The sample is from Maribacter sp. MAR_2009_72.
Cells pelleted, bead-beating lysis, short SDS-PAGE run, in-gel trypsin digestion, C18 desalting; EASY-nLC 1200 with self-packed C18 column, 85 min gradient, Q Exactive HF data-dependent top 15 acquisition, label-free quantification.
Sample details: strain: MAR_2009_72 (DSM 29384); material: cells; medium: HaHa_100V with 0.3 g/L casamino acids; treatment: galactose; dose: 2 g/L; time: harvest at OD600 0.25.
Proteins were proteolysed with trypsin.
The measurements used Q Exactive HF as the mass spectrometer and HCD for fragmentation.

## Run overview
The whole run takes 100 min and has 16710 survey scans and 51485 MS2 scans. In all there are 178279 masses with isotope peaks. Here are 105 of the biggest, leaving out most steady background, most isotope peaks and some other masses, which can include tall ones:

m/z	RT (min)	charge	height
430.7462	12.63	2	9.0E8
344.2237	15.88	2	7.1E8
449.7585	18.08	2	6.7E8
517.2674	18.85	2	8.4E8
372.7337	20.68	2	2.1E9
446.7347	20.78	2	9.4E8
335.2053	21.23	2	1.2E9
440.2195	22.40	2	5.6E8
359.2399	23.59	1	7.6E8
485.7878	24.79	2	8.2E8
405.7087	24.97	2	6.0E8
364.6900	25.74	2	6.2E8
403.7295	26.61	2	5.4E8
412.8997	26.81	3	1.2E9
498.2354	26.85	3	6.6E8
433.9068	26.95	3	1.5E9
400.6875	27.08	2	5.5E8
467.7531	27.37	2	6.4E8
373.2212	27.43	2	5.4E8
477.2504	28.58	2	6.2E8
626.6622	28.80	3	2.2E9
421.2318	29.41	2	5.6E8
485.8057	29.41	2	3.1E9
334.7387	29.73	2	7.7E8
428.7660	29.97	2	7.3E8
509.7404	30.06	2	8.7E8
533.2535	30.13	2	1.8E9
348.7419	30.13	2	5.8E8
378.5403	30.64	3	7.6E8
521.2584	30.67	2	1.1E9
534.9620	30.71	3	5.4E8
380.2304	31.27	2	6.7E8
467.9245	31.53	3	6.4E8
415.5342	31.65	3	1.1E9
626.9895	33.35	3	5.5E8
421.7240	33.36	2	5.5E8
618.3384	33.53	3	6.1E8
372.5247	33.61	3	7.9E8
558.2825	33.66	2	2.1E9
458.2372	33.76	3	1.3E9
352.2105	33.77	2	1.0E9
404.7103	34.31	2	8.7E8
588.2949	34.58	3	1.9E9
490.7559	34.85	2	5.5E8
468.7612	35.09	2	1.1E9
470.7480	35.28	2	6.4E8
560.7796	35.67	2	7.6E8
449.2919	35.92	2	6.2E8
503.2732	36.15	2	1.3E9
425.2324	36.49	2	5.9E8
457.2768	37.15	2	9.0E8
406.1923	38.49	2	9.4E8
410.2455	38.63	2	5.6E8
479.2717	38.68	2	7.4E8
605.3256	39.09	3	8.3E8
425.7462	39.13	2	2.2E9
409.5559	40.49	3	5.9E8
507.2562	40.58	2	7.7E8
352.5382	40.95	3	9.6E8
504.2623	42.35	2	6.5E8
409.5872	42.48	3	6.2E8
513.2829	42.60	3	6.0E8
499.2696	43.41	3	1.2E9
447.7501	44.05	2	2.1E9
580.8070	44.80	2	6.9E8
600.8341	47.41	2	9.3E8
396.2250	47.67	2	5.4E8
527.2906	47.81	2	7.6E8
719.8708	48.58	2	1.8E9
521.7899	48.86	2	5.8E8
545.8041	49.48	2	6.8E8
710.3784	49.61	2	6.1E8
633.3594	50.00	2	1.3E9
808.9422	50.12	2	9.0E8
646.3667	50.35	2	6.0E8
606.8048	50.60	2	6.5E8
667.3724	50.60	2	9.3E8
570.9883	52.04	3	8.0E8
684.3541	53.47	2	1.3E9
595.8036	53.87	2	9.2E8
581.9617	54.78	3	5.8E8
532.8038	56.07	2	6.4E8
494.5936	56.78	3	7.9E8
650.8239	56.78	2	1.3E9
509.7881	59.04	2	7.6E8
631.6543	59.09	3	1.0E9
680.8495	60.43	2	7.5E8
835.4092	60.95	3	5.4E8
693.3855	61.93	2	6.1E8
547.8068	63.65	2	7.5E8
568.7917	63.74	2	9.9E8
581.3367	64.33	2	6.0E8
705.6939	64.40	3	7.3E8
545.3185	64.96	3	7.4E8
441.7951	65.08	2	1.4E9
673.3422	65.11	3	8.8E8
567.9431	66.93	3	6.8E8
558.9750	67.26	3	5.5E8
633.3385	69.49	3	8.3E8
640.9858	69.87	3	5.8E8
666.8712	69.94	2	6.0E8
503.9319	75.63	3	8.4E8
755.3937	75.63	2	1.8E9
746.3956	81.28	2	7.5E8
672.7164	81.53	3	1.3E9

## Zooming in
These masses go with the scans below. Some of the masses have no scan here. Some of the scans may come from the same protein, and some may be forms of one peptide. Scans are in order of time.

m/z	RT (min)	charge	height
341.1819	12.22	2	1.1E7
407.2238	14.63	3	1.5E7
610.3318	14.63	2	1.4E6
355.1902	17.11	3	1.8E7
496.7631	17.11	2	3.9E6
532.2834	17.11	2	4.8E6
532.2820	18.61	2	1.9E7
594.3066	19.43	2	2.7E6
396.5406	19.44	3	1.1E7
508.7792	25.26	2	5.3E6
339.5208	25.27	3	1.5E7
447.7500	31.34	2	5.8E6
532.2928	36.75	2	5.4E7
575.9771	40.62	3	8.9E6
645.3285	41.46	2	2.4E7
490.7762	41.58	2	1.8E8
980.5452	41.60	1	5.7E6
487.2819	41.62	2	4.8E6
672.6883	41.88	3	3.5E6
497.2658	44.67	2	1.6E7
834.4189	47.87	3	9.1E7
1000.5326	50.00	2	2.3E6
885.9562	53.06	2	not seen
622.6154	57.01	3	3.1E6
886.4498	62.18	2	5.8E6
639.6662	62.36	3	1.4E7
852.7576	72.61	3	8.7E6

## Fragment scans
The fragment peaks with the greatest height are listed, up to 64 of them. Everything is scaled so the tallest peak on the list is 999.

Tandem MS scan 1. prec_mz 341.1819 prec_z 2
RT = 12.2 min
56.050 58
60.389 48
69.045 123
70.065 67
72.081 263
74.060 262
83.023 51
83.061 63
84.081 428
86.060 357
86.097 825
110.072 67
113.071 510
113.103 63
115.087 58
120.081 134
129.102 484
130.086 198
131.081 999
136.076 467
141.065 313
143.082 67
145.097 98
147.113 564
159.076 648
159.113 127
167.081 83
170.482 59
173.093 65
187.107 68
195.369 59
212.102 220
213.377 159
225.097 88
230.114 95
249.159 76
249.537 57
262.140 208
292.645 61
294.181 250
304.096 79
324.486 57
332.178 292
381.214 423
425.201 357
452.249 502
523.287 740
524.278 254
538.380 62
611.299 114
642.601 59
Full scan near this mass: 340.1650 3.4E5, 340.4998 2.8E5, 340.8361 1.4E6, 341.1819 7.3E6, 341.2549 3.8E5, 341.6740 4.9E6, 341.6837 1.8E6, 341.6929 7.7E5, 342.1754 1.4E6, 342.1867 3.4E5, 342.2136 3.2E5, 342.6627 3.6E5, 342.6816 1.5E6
Annotated peaks:
147.113 → y1+
294.181 → y2+
381.214 → y3+
452.249 → y4+
523.287 → y5+
159.076 → b2+
230.114 → b3+
129.102 → y1-H2O+
130.086 → y1-NH3+
141.065 → b2-H2O+
212.102 → b3-H2O+
131.081 → a2+
332.178 → prec-H2O++
115.087 → internal AA-CO
143.082 → internal AA
145.097 → internal TA-CO
173.093 → internal TA
74.060 → Imm-T
84.081 → Imm-K-NH3
120.081 → Imm-F
Match: GTAASFK - 0.99
Source protein: Adenosylhomocysteinase (ahcY, A0ABY0UZG2, Maribacter dokdonensis)

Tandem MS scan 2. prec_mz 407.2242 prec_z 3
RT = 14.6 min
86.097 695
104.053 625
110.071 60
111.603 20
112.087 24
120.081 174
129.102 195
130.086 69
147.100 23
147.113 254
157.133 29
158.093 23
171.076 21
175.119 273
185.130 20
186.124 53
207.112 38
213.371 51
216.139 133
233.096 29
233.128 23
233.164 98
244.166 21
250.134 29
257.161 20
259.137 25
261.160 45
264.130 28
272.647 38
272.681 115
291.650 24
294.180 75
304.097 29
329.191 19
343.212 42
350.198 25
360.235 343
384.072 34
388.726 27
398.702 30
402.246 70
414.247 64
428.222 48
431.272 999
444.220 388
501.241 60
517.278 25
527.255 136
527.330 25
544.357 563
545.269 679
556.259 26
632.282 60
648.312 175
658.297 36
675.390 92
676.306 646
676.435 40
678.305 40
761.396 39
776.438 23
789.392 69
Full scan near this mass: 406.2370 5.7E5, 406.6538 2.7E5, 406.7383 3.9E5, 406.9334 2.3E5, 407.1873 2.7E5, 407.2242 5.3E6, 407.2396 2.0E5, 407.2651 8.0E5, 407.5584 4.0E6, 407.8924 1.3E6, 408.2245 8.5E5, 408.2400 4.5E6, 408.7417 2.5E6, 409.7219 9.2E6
Annotated peaks:
175.119 → y1+
360.235 → y3+
431.272 → y4+
216.139 → y4++
544.357 → y5+
272.681 → y5++
675.390 → y6+
776.438 → y7+
388.726 → y7++
329.191 → b3+
444.220 → b4+
545.269 → b5+
676.306 → b6+
789.392 → b7+
158.093 → y1-NH3+
343.212 → y3-NH3+
414.247 → y4-NH3+
527.330 → y5-NH3+
527.255 → b5-H2O+
264.130 → b5-H2O++
658.297 → b6-H2O+
648.312 → a6+
761.396 → a7+
157.133 → internal LA-CO
185.130 → internal LA
186.124 → internal GK
233.096 → internal TM
257.161 → internal AGK
86.097 → Imm-L/I
104.053 → Imm-M
112.087 → Imm-R-NH3
Match: RATDTMLAGKR - 0.99
Source protein: Adenosylhomocysteinase (ahcY, A0ABY0UZG2, Maribacter dokdonensis)

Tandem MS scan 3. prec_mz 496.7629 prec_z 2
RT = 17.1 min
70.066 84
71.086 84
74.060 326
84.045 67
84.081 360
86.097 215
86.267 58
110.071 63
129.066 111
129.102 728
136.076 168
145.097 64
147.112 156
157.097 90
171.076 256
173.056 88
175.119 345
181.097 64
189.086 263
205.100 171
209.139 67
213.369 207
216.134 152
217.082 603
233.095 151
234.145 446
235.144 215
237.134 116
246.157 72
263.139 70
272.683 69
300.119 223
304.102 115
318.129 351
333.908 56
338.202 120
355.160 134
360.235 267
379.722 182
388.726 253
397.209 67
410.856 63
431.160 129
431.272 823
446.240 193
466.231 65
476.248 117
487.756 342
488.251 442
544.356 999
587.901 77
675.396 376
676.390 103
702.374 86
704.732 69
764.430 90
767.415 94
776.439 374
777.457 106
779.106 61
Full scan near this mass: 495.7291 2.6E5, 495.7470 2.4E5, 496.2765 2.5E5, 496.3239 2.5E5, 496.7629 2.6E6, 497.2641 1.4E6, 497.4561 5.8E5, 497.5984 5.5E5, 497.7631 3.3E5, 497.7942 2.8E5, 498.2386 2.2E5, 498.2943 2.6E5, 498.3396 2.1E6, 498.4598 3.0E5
Relative to scan 2, this peptide measures about 227.14 Da lighter. Shared peaks include scan 2's y1+, y3+, y4+, y5+, y5++, y6+, y7+ and y7++. Shifted by that mass: scan 2's b4+ to 217.082 (b2+ here), b5+ to 318.129 (b3+ here).
Annotated peaks:
175.119 → y1+
360.235 → y3+
431.272 → y4+
544.356 → y5+
272.683 → y5++
675.396 → y6+
338.202 → y6++
776.439 → y7+
388.726 → y7++
446.240 → y8++
217.082 → b2+
318.129 → b3+
379.722 → y7-H2O++
300.119 → b3-H2O+
431.160 → b4-H2O+
74.060 → a1+
189.086 → a2+
487.756 → prec-H2O++
488.251 → prec-NH3++
129.066 → internal AG
205.100 → internal TM-CO
233.095 → internal TM
84.081 → Imm-K-NH3
86.097 → Imm-L/I
Match: TDTMLAGKR - 0.99
Source protein: Adenosylhomocysteinase (ahcY, A0ABY0UZG2, Maribacter dokdonensis)

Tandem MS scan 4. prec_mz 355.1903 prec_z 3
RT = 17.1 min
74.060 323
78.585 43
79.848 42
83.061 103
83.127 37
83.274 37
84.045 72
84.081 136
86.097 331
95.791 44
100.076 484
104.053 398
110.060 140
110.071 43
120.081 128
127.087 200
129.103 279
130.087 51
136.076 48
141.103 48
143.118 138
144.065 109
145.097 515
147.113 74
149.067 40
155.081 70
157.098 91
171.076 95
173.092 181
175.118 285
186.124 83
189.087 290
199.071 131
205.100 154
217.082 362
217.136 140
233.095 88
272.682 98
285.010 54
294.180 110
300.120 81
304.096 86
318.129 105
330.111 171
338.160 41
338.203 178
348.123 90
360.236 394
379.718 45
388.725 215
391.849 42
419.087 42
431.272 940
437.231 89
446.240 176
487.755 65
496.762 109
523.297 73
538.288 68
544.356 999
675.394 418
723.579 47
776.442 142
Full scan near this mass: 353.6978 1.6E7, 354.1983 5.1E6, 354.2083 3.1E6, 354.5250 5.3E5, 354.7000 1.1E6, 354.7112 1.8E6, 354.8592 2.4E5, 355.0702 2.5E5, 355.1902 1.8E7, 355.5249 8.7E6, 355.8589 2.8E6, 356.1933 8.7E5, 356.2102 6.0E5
Compared with scan 3, the neutral mass is about 71.04 Da heavier. The two peak together, so the shorter may have broken off the longer in the ion source. The peaks in common include scan 3's y4+, y5+, y5++, y6+, y6++, y7+, y7++ and y8++.
Annotated peaks:
175.118 → y1+
360.236 → y3+
431.272 → y4+
544.356 → y5+
272.682 → y5++
675.394 → y6+
338.203 → y6++
776.442 → y7+
388.725 → y7++
446.240 → y8++
496.762 → y9++
173.092 → b2+
379.718 → y7-H2O++
437.231 → y8-H2O++
487.755 → y9-H2O++
155.081 → b2-H2O+
145.097 → a2+
186.124 → internal GK
189.087 → internal TD-CO
199.071 → internal TD-H2O
205.100 → internal TM-CO
217.082 → internal TD
233.095 → internal TM
300.120 → internal TDT-H2O
318.129 → internal TDT
330.111 → internal DTM-H2O
348.123 → internal DTM
74.060 → Imm-T
84.081 → Imm-K-NH3
86.097 → Imm-L/I
104.053 → Imm-M
Match: ATDTMLAGKR - 0.99
Source protein: Adenosylhomocysteinase (ahcY, A0ABY0UZG2, Maribacter dokdonensis)

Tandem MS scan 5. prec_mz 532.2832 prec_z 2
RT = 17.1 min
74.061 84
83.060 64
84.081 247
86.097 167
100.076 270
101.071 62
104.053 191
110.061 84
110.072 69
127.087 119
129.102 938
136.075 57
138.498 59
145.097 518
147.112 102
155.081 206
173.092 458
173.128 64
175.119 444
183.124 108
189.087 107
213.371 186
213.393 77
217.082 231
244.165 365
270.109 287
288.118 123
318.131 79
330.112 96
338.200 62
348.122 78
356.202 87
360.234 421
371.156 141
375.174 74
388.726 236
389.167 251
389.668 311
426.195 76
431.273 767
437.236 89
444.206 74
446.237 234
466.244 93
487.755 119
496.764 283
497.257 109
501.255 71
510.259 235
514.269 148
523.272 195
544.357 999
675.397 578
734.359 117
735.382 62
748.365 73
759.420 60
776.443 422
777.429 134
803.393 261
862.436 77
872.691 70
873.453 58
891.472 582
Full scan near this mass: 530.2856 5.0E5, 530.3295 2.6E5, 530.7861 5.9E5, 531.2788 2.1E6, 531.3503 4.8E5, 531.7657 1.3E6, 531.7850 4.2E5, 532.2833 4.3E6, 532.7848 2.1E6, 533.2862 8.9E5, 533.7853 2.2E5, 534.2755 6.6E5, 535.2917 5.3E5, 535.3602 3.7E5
Same neutral mass as scan 4, at another charge and at about the same time. Shared peaks include that scan's y4+, y5+, y6+, y6++, y7+, y7++, y8++ and y9++.
Annotated peaks:
175.119 → y1+
360.234 → y3+
431.273 → y4+
544.357 → y5+
675.397 → y6+
338.200 → y6++
776.443 → y7+
388.726 → y7++
891.472 → y8+
446.237 → y8++
496.764 → y9++
173.092 → b2+
288.118 → b3+
389.167 → b4+
759.420 → y7-NH3+
873.453 → y8-H2O+
437.236 → y8-H2O++
487.755 → y9-H2O++
155.081 → b2-H2O+
270.109 → b3-H2O+
371.156 → b4-H2O+
145.097 → a2+
523.272 → prec-H2O++
189.087 → internal TD-CO
217.082 → internal TD
318.131 → internal TDT
330.112 → internal DTM-H2O
348.122 → internal DTM
74.061 → Imm-T
84.081 → Imm-K-NH3
86.097 → Imm-L/I
104.053 → Imm-M
Match: ATDTMLAGKR - 0.99
Source protein: Adenosylhomocysteinase (ahcY, A0ABY0UZG2, Maribacter dokdonensis)

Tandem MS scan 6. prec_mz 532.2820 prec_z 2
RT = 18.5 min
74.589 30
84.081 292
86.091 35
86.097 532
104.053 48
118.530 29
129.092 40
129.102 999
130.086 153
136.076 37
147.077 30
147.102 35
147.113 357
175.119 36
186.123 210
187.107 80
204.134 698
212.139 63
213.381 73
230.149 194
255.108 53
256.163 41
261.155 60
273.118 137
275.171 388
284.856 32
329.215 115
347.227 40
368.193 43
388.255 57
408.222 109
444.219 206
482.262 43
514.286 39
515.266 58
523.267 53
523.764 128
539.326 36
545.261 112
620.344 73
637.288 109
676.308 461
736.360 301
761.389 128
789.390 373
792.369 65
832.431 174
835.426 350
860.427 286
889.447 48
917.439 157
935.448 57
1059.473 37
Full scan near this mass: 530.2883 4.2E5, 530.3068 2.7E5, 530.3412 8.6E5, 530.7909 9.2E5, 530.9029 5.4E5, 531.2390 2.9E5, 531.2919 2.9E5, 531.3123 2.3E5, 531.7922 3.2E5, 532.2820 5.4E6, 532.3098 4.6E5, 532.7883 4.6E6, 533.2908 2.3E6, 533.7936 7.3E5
Compared with scan 2, the neutral mass is about 156.10 Da lighter. Shared peaks include scan 2's b4+, b5+, b6+ and b7+. Shifted by that mass: that scan's y3+ to 204.134 (y2+ here), y4+ to 275.171 (y3+ here), y5+ to 388.255 (y4+ here), y7+ to 620.344 (y6+ here).
Annotated peaks:
147.113 → y1+
204.134 → y2+
275.171 → y3+
388.255 → y4+
620.344 → y6+
444.219 → b4+
545.261 → b5+
676.308 → b6+
789.390 → b7+
860.427 → b8+
129.102 → y1-H2O+
130.086 → y1-NH3+
186.123 → y2-H2O+
187.107 → y2-NH3+
889.447 → y9-H2O+
832.431 → a8+
523.764 → prec-NH3++
84.081 → Imm-K-NH3
86.097 → Imm-L/I
104.053 → Imm-M
Match: RATDTMLAGK - 0.99
Source protein: Adenosylhomocysteinase (ahcY, A0ABY0UZG2, Maribacter dokdonensis)

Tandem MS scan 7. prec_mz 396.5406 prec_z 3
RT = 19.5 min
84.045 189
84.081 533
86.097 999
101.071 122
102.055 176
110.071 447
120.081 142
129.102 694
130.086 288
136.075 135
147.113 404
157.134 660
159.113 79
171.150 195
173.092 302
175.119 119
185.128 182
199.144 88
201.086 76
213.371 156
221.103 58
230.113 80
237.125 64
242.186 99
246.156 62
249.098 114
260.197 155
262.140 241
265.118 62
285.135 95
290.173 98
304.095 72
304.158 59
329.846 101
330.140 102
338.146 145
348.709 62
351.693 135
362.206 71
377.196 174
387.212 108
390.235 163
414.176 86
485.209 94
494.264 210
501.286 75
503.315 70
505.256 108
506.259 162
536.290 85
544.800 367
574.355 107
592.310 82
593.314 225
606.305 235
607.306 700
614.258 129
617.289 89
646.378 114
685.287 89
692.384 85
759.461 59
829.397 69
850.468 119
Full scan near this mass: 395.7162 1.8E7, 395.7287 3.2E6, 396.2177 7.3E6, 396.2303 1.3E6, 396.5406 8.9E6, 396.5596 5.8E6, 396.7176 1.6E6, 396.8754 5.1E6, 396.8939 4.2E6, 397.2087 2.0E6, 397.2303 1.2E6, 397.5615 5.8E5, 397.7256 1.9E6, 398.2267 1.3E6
Annotated peaks:
147.113 → y1+
262.140 → y2+
390.235 → y3+
503.315 → y4+
574.355 → y5+
850.468 → y7+
494.264 → y8++
329.846 → y8+++
201.086 → b2+
338.146 → b3+
485.209 → b4+
614.258 → b5+
685.287 → b6+
129.102 → y1-H2O+
130.086 → y1-NH3+
173.092 → a2+
414.176 → internal EHF
84.045 → Imm-E-H2O
84.081 → Imm-K-NH3
86.097 → Imm-L/I
102.055 → Imm-E
110.071 → Imm-H
120.081 → Imm-F
Match: AEHFEALKDK - 0.99
Source protein: Adenosylhomocysteinase (ahcY, A0ABY0UZG2, Maribacter dokdonensis)

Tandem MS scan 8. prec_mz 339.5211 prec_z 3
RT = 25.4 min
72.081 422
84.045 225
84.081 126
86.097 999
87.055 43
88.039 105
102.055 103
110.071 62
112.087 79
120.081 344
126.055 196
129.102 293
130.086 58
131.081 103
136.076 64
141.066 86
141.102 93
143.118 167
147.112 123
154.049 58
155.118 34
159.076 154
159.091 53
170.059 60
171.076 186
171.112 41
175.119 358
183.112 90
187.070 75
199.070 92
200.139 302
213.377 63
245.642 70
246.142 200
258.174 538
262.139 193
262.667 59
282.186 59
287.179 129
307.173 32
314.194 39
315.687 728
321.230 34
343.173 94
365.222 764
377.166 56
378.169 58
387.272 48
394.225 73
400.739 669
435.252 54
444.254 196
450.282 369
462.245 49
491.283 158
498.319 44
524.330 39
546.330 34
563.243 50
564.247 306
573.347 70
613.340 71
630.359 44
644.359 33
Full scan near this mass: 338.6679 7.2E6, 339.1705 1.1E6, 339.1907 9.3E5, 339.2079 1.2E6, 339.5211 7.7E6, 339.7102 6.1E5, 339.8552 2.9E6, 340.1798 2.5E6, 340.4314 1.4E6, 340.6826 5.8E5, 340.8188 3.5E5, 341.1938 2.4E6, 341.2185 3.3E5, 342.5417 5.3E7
Annotated peaks:
175.119 → y1+
258.174 → y4++
315.687 → y5++
365.222 → y6++
400.739 → y7++
444.254 → y8++
314.194 → y2-NH3+
498.319 → y4-NH3+
613.340 → y5-NH3+
307.173 → y5-NH3++
435.252 → y8-H2O++
199.070 → b2-H2O+
102.055 → a1+
131.081 → internal SA-CO
141.066 → internal SA-H2O
143.118 → internal AV-CO
159.076 → internal SA
171.112 → internal AV
187.070 → internal DA
72.081 → Imm-V
84.045 → Imm-E-H2O
86.097 → Imm-L/I
88.039 → Imm-D
112.087 → Imm-R-NH3
Match: ESAVDAIRR - 0.99
Source protein: Adenosylhomocysteinase (ahcY, A0ABY0UZG2, Maribacter dokdonensis)

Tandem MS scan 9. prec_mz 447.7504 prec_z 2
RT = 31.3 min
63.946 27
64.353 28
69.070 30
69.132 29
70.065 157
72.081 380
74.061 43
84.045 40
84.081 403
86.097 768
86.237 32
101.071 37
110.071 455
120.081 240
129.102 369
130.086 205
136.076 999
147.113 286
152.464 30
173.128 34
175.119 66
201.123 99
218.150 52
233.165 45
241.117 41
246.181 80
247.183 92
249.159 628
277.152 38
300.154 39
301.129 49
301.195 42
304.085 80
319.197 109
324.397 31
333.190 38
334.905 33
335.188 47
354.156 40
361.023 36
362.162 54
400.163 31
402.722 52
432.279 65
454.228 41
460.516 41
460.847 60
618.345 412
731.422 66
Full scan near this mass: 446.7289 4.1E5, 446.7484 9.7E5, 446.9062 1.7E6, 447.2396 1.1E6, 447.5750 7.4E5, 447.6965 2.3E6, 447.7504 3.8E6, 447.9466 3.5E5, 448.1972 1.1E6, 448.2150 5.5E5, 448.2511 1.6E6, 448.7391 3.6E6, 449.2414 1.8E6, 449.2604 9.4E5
Annotated peaks:
147.113 → y1+
218.150 → y2+
319.197 → y3+
432.279 → y4+
618.345 → y6+
731.422 → y7+
277.152 → b2+
129.102 → y1-H2O+
130.086 → y1-NH3+
201.123 → y2-NH3+
249.159 → a2+
300.154 → internal IGE
74.061 → Imm-T
84.045 → Imm-E-H2O
84.081 → Imm-K-NH3
86.097 → Imm-L/I
136.076 → Imm-Y
Match: YIGELTAK - 0.99

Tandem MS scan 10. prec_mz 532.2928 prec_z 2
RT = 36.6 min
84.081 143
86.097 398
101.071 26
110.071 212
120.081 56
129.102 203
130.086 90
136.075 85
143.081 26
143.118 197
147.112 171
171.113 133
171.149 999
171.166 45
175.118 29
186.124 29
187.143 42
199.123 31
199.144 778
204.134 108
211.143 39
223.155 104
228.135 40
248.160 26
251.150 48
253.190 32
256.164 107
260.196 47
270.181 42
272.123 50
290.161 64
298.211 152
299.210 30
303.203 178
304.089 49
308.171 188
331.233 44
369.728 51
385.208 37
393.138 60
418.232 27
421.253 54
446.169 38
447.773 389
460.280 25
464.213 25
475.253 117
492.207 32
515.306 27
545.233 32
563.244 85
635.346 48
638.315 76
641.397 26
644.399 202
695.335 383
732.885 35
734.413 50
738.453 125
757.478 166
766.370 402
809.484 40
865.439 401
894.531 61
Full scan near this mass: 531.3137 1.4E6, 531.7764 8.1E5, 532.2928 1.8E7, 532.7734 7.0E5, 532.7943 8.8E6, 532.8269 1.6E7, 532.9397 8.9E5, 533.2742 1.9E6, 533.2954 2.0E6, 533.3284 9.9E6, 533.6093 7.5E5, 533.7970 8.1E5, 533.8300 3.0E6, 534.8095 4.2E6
Annotated peaks:
147.112 → y1+
204.134 → y2+
303.203 → y3+
418.232 → y4+
475.253 → y5+
638.315 → y6+
695.335 → y7+
766.370 → y8+
865.439 → y9+
199.144 → b2+
298.211 → b3+
129.102 → y1-H2O+
130.086 → y1-NH3+
186.124 → y2-H2O+
171.149 → a2+
228.135 → internal VAG
270.181 → internal VVA
272.123 → internal GDV
393.138 → internal GYGD
84.081 → Imm-K-NH3
136.075 → Imm-Y
Match: VVVAGYGDVGK - 0.99
Source protein: Adenosylhomocysteinase (ahcY, A0ABY0UZG2, Maribacter dokdonensis)
Looks chimeric with: AVHILAEALK (2+), giving b2+ 171.113, y2+ 260.196, b3+ 308.171, y3+ 331.233, b4+ 421.253, y4+ 460.280, y6+ 644.399, y7+ 757.478

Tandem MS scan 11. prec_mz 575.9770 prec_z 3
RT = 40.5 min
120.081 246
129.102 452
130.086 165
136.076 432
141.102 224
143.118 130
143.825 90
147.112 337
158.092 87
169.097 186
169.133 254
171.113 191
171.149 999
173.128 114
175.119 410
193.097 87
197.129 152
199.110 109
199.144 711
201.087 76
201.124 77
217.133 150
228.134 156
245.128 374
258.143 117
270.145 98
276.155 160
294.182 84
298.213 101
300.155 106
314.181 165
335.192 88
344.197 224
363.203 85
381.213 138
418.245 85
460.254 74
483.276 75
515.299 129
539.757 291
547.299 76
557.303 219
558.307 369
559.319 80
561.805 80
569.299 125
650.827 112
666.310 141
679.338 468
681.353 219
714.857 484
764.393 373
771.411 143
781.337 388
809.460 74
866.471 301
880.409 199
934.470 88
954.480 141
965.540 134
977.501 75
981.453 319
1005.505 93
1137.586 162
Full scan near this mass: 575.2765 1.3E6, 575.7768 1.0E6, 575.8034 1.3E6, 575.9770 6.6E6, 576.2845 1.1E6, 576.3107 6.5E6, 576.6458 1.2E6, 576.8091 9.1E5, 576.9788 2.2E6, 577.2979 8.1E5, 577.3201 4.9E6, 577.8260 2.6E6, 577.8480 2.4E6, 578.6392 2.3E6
Compared with scan 10, the neutral mass is about 662.34 Da heavier. The peaks in common include scan 10's b2+, b3+ and y1+. Shifted by that mass: that scan's y2+ to 866.471 (y9+ here), y3+ to 965.540 (y10+ here), y5+ to 1137.586 (y12+ here).
Annotated peaks:
147.112 → y1+
294.182 → y2+
381.213 → y3+
681.353 → y7+
809.460 → y8+
866.471 → y9+
965.540 → y10+
483.276 → y10++
1137.586 → y12+
569.299 → y12++
650.827 → y13++
679.338 → y14++
714.857 → y15++
764.393 → y16++
199.144 → b2+
298.213 → b3+
129.102 → y1-H2O+
130.086 → y1-NH3+
363.203 → y3-H2O+
171.149 → a2+
143.118 → internal VA-CO
171.113 → internal VA
228.134 → internal VAG
120.081 → Imm-F
136.076 → Imm-Y
Match: VVVAGYGDVGKGTAASFK - 0.99
Source protein: Adenosylhomocysteinase (ahcY, A0ABY0UZG2, Maribacter dokdonensis)

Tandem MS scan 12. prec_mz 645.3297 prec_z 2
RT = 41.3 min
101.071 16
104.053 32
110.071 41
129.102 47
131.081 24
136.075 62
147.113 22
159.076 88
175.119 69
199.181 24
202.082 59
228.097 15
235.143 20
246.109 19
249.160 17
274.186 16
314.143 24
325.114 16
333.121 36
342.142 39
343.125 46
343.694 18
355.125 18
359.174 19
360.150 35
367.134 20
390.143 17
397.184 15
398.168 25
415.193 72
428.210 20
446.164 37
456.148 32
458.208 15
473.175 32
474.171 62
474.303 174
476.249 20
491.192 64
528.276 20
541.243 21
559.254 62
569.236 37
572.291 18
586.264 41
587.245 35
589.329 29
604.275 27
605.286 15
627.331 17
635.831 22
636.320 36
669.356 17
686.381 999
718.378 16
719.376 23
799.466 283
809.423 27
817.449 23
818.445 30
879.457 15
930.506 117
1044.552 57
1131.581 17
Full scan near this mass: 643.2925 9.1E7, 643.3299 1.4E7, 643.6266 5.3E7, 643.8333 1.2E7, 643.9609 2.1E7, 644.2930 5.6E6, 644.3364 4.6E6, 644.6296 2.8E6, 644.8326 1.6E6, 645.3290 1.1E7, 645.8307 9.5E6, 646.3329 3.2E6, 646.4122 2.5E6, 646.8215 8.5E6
Annotated peaks:
175.119 → y1+
274.186 → y2+
474.303 → y4+
589.329 → y5+
686.381 → y6+
343.694 → y6++
799.466 → y7+
930.506 → y8+
1044.552 → y9+
1131.581 → y10+
159.076 → b2+
246.109 → b3+
360.150 → b4+
491.192 → b5+
604.275 → b6+
669.356 → y6-NH3+
228.097 → b3-H2O+
342.142 → b4-H2O+
343.125 → b4-NH3+
586.264 → b6-H2O+
587.245 → b6-NH3+
131.081 → a2+
636.320 → prec-H2O++
202.082 → internal SN
333.121 → internal SNM
359.174 → internal NML
390.143 → internal GSNM
104.053 → Imm-M
Match: TGSNMLPDTVVR - 0.99

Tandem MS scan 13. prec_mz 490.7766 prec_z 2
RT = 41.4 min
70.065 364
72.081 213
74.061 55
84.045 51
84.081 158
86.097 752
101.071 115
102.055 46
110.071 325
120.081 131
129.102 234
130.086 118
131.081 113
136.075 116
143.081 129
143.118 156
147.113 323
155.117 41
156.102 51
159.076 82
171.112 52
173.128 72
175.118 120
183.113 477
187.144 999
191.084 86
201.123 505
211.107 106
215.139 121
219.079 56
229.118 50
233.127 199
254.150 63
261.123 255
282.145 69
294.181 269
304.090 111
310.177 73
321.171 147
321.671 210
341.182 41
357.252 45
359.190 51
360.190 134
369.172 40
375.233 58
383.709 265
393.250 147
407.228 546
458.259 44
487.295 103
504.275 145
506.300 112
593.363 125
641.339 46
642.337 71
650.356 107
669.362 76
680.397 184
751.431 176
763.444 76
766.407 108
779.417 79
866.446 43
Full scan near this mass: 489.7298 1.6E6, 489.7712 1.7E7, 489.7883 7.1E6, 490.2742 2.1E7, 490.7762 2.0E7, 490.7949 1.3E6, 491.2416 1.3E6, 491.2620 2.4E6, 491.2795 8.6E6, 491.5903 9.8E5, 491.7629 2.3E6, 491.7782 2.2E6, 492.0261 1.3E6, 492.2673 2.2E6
Annotated peaks:
147.113 → y1+
310.177 → y2+
407.228 → y3+
506.300 → y4+
669.362 → y5+
766.407 → y6+
383.709 → y6++
215.139 → b2+
129.102 → y1-H2O+
130.086 → y1-NH3+
294.181 → b3-H2O+
74.061 → a1+
187.144 → a2+
233.127 → internal PY-CO
261.123 → internal PY
360.190 → internal PYV
70.065 → Imm-P
72.081 → Imm-V
84.081 → Imm-K-NH3
86.097 → Imm-L/I
136.075 → Imm-Y
Match: TIPYVPYK - 0.99
Source protein: Adenosylhomocysteinase (ahcY, A0ABY0UZG2, Maribacter dokdonensis)

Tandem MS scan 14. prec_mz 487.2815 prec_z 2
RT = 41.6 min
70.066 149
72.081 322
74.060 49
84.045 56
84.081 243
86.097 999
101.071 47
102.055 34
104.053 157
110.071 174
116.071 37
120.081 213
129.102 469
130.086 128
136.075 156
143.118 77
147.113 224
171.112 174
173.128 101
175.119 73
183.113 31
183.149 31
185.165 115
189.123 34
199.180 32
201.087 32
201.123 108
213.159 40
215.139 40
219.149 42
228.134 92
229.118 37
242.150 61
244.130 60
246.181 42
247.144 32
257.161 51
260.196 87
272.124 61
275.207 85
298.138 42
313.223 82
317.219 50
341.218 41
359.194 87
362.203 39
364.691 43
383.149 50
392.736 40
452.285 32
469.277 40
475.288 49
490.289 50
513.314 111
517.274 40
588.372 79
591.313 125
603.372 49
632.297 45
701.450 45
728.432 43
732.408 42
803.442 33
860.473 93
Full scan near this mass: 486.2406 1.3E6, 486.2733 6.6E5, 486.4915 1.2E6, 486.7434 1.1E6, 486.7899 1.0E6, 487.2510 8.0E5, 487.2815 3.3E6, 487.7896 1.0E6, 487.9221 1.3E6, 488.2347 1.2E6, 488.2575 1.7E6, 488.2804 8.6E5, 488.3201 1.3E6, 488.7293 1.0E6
Annotated peaks:
147.113 → y1+
260.196 → y2+
490.289 → y4+
603.372 → y5+
732.408 → y6+
803.442 → y7+
860.473 → y8+
171.112 → b2+
242.150 → b3+
129.102 → y1-H2O+
130.086 → y1-NH3+
143.118 → a2+
74.060 → Imm-T
84.045 → Imm-E-H2O
84.081 → Imm-K-NH3
86.097 → Imm-L/I
102.055 → Imm-E
Match: LGAELTELK - 0.99
Source protein: Adenosylhomocysteinase (ahcY, A0ABY0UZG2, Maribacter dokdonensis)

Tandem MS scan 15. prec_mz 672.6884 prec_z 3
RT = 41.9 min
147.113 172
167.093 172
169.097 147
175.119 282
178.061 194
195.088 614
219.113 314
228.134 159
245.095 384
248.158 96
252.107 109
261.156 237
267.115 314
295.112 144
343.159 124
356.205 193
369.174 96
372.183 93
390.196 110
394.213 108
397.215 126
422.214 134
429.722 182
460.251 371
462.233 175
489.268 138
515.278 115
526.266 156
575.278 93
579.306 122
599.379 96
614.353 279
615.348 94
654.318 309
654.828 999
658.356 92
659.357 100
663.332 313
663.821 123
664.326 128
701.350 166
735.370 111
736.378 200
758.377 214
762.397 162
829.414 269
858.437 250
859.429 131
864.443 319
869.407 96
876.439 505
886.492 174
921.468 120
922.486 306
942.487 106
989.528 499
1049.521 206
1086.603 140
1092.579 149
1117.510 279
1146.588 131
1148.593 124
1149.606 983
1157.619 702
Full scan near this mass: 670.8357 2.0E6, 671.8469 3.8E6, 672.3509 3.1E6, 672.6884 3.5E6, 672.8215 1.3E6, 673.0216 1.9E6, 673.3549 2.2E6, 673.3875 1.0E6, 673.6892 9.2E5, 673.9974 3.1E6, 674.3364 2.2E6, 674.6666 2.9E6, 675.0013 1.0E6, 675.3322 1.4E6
Annotated peaks:
147.113 → y1+
248.158 → y2+
663.332 → y6+
762.397 → y7+
876.439 → y8+
989.528 → y9+
1157.619 → y11+
579.306 → y11++
701.350 → y13++
614.353 → b6+
356.205 → b7++
858.437 → b8+
429.722 → b8++
859.429 → y8-NH3+
526.266 → internal PM(ox)PAI
Match: VKN(deam)GTLPM(ox)PAINVNDSVTK at M+1 - 0.85
Source protein: Adenosylhomocysteinase (ahcY, A0ABY0UZG2, Maribacter dokdonensis)

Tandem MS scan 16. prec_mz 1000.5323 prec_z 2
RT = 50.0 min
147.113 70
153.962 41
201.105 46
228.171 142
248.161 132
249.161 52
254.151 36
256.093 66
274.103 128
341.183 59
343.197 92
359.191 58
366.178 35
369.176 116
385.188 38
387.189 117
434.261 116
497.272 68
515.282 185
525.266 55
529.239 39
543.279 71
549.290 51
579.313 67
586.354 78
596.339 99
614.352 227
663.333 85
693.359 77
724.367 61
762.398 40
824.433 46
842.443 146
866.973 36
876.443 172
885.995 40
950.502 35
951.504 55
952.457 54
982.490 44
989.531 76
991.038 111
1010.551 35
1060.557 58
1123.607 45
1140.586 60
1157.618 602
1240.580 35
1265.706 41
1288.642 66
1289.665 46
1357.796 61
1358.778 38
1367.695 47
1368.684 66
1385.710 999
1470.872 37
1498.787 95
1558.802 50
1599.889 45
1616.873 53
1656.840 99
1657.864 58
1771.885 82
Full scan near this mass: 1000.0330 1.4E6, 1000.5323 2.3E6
Annotated peaks:
147.113 → y1+
248.161 → y2+
434.261 → y4+
549.290 → y5+
663.333 → y6+
762.398 → y7+
876.443 → y8+
989.531 → y9+
1060.557 → y10+
1157.618 → y11+
579.313 → y11++
1288.642 → y12+
1385.710 → y13+
693.359 → y13++
1498.787 → y14+
1771.885 → y17+
950.502 → y18++
228.171 → b2+
343.197 → b3+
614.352 → b6+
842.443 → b8+
1123.607 → b11+
1140.586 → y11-NH3+
1367.695 → y13-H2O+
1368.684 → y13-NH3+
596.339 → b6-H2O+
824.433 → b8-H2O+
586.354 → a6+
991.038 → prec-H2O++
256.093 → internal N(deam)GT-H2O
274.103 → internal N(deam)GT
387.189 → internal N(deam)GTL
Match: VKN(deam)GTLPMPAINVNDSVTK at M+1 - 0.90
Source protein: Adenosylhomocysteinase (ahcY, A0ABY0UZG2, Maribacter dokdonensis)

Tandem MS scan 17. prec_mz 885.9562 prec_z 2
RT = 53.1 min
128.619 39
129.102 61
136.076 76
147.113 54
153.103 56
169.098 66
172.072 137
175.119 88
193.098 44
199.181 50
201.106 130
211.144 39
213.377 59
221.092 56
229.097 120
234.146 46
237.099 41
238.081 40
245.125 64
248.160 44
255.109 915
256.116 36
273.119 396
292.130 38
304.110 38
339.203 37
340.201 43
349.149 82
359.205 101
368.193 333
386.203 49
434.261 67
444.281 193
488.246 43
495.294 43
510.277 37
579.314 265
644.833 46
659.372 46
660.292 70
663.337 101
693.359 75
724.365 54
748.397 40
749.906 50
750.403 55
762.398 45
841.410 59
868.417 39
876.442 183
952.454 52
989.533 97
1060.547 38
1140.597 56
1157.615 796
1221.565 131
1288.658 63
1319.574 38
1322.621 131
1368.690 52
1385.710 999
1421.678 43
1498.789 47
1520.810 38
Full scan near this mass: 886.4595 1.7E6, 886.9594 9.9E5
Annotated peaks:
147.113 → y1+
248.160 → y2+
434.261 → y4+
663.337 → y6+
762.398 → y7+
876.442 → y8+
989.533 → y9+
1157.615 → y11+
579.314 → y11++
1288.658 → y12+
644.833 → y12++
1385.710 → y13+
693.359 → y13++
1498.789 → y14+
749.906 → y14++
172.072 → b2+
273.119 → b3+
386.203 → b4+
129.102 → y1-H2O+
1140.597 → y11-NH3+
1368.690 → y13-NH3+
255.109 → b3-H2O+
368.193 → b4-H2O+
245.125 → a3+
169.098 → internal PA
211.144 → internal LP
495.294 → internal PAINV
510.277 → internal PMPAI
750.403 → y14++ isotope
Match: NGTLPMPAINVNDSVTK - 0.99
Source protein: Adenosylhomocysteinase (ahcY, A0ABY0UZG2, Maribacter dokdonensis)

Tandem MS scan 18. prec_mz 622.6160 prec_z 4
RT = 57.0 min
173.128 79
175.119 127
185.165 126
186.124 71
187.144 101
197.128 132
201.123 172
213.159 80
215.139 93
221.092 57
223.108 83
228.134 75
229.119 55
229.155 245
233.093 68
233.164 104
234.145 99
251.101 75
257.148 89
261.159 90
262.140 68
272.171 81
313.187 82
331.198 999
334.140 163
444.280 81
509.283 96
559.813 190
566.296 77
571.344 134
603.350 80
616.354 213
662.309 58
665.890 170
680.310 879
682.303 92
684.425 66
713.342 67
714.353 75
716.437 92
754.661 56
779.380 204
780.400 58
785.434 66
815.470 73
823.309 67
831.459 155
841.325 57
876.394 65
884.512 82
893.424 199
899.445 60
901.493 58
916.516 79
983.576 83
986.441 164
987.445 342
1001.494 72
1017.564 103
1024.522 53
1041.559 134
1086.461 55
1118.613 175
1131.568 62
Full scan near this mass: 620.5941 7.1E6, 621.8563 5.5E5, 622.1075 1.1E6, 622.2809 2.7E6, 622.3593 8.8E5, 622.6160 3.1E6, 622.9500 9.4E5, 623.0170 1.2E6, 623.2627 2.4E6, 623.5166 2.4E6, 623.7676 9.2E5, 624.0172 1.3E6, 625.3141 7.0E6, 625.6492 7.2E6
Annotated peaks:
175.119 → y1+
815.470 → y7+
916.516 → y8+
1017.564 → y9+
509.283 → y9++
1118.613 → y10+
559.813 → y10++
616.354 → y11++
665.890 → y12++
571.344 → b5+
684.425 → b6+
1041.559 → b10+
1024.522 → b10-NH3+
Match: KLETVIGNADIVITTTGNKDIIR at M+3 - 0.90
Source protein: Adenosylhomocysteinase (ahcY, A0ABY0UZG2, Maribacter dokdonensis)

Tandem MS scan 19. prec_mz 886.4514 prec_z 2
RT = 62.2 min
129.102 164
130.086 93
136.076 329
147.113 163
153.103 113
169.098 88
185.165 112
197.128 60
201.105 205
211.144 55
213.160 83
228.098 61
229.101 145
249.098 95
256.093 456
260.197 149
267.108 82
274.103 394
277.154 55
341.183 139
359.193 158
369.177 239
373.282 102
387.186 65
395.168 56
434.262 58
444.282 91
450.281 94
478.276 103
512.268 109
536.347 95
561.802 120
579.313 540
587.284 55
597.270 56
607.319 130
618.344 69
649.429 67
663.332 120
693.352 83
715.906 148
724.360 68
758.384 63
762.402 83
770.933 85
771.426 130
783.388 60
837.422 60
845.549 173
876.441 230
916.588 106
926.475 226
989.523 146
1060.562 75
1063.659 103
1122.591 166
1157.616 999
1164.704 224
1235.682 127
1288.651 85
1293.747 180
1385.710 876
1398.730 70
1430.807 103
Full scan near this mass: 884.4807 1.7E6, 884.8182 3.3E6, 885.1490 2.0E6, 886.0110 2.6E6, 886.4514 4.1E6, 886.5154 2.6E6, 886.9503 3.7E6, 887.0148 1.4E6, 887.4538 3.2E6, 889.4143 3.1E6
Relative to scan 17, this peptide measures about 0.99 Da heavier. Recurring here: that scan's y7+, y8+, y9+, y11+, y11++, y12+, y13+ and y13++. Shifted by that mass: scan 17's b3+ to 274.103, b4+ to 387.186.
Annotated peaks:
147.113 → y1+
434.262 → y4+
663.332 → y6+
762.402 → y7+
876.441 → y8+
989.523 → y9+
1060.562 → y10+
1157.616 → y11+
579.313 → y11++
1288.651 → y12+
1385.710 → y13+
693.352 → y13++
274.103 → b3+
387.186 → b4+
129.102 → y1-H2O+
130.086 → y1-NH3+
256.093 → b3-H2O+
369.177 → b4-H2O+
597.270 → b6-H2O+
359.193 → a4+
169.098 → internal PA
201.105 → internal PM-CO
211.144 → internal LP
229.101 → internal PM
Match: N(deam)GTLPMPAINVNDSVTK - 0.98
Source protein: Adenosylhomocysteinase (ahcY, A0ABY0UZG2, Maribacter dokdonensis)

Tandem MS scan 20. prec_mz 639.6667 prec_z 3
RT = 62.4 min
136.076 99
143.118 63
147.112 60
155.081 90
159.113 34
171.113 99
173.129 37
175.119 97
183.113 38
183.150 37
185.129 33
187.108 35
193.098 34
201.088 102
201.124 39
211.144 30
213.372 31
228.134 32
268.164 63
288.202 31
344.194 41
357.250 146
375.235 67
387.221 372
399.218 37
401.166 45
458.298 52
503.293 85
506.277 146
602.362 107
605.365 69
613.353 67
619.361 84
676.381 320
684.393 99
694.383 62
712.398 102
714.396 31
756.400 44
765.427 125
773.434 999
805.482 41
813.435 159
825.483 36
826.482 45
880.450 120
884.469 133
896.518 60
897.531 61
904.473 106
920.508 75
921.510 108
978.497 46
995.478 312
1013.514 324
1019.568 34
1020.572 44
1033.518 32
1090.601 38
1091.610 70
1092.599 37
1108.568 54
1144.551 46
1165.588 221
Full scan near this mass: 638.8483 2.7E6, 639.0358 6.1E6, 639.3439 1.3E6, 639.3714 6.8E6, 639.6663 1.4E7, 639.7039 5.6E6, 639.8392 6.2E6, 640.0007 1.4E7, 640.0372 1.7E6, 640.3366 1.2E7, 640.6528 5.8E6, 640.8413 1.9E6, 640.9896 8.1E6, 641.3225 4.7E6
Annotated peaks:
175.119 → y1+
288.202 → y2+
375.235 → y3+
506.277 → y4+
619.361 → y5+
676.381 → y6+
773.434 → y7+
387.221 → y7++
904.473 → y8+
1033.518 → y9+
613.353 → b5+
684.393 → b6+
813.435 → b7+
884.469 → b8+
1013.514 → b9+
1144.551 → b10+
756.400 → y7-NH3+
143.118 → internal GL-CO
155.081 → internal PG
171.113 → internal GL
173.129 → internal SL-CO
183.113 → internal SL-H2O
185.129 → internal LA
201.088 → internal AE
201.124 → internal SL
268.164 → internal PGL
401.166 → internal AEAE
Match: KEIELAEAEMPGLMSLR - 0.98
Source protein: a variant or close relative of Adenosylhomocysteinase (ahcY, A0ABY0UZG2, Maribacter dokdonensis)
Looks chimeric with: KSGAPLGTIAVDSIFTPIK (3+), giving y1+ 147.112, b4+ 344.194, y3+ 357.250, y4+ 458.298, y5+ 605.365, b8+ 712.398, y7+ 805.482, b9+ 825.483, b10+ 896.518, y8+ 920.508

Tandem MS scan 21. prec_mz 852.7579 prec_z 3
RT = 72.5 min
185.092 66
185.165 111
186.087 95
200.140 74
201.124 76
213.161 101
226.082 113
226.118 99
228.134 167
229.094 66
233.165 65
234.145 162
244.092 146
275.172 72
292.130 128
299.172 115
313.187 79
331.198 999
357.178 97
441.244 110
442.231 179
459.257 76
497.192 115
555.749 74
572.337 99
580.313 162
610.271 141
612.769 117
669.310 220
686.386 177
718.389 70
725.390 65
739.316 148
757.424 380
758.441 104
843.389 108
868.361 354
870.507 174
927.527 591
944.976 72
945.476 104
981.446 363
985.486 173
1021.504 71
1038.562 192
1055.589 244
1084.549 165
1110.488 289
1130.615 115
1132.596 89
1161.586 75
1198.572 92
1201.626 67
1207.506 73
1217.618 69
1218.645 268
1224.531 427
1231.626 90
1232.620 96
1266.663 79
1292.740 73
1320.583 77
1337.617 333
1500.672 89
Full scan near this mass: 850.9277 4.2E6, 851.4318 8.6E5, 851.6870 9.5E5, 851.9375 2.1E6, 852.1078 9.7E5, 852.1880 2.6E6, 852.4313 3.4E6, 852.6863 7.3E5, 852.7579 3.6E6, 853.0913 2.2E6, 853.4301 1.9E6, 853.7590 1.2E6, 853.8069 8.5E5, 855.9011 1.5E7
Annotated peaks:
234.145 → y2+
331.198 → y3+
459.257 → y4+
572.337 → y5+
686.386 → y6+
757.424 → y7+
870.507 → y8+
927.527 → y9+
1055.589 → y10+
1218.645 → y11+
229.094 → b2+
497.192 → b4+
610.271 → b5+
739.316 → b6+
868.361 → b7+
981.446 → b8+
1110.488 → b9+
555.749 → b9++
1224.531 → b10+
612.769 → b10++
1337.617 → b11+
669.310 → b11++
1500.672 → b12+
843.389 → b14++
313.187 → y3-H2O+
441.244 → y4-H2O+
442.231 → y4-NH3+
1038.562 → y10-NH3+
1201.626 → y11-NH3+
1207.506 → b10-NH3+
1320.583 → b11-NH3+
185.092 → internal PS
186.087 → internal QG
200.140 → internal NL-CO
226.082 → internal EN-H2O
226.118 → internal QP
228.134 → internal NL
244.092 → internal EN
292.130 → internal YQ
299.172 → internal QGI
357.178 → internal IEN
Match: NNMHIEEIENLYQGIANLQPSK at M+1 - 0.99

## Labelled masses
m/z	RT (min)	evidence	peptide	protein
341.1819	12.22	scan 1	GTAASFK	ahcY
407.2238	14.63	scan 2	RATDTMLAGKR	ahcY
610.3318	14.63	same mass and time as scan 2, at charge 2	RATDTMLAGKR	ahcY
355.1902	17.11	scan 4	ATDTMLAGKR	ahcY
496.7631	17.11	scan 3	TDTMLAGKR	ahcY
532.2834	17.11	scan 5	ATDTMLAGKR	ahcY
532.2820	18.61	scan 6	RATDTMLAGK	ahcY
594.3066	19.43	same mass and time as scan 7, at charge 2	AEHFEALKDK	ahcY
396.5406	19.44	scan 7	AEHFEALKDK	ahcY
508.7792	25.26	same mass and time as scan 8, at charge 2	ESAVDAIRR	ahcY
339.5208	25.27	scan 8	ESAVDAIRR	ahcY
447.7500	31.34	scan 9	YIGELTAK	-
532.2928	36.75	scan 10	VVVAGYGDVGK	ahcY
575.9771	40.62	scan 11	VVVAGYGDVGKGTAASFK	ahcY
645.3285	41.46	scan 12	TGSNMLPDTVVR	-
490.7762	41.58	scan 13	TIPYVPYK	ahcY
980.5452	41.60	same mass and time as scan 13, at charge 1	TIPYVPYK	ahcY
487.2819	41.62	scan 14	LGAELTELK	ahcY
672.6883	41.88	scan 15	VKN(deam)GTLPM(ox)PAINVNDSVTK at M+1	ahcY
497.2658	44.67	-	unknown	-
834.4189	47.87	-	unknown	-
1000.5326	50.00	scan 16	VKN(deam)GTLPMPAINVNDSVTK at M+1	ahcY
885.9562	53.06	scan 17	NGTLPMPAINVNDSVTK	ahcY
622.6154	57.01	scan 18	KLETVIGNADIVITTTGNKDIIR at M+3	ahcY
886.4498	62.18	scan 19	N(deam)GTLPMPAINVNDSVTK	ahcY
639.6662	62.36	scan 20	KEIELAEAEMPGLMSLR	a variant or close relative of ahcY
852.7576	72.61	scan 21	NNMHIEEIENLYQGIANLQPSK at M+1	-

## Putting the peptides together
- Scans 1, 2, 3, 4, 5, 6, 7, 8, 10, 11, 13, 14, 15, 16, 17, 18, 19 and 20: 15 peptides of Adenosylhomocysteinase (ahcY, A0ABY0UZG2, Maribacter dokdonensis) or of its close relatives.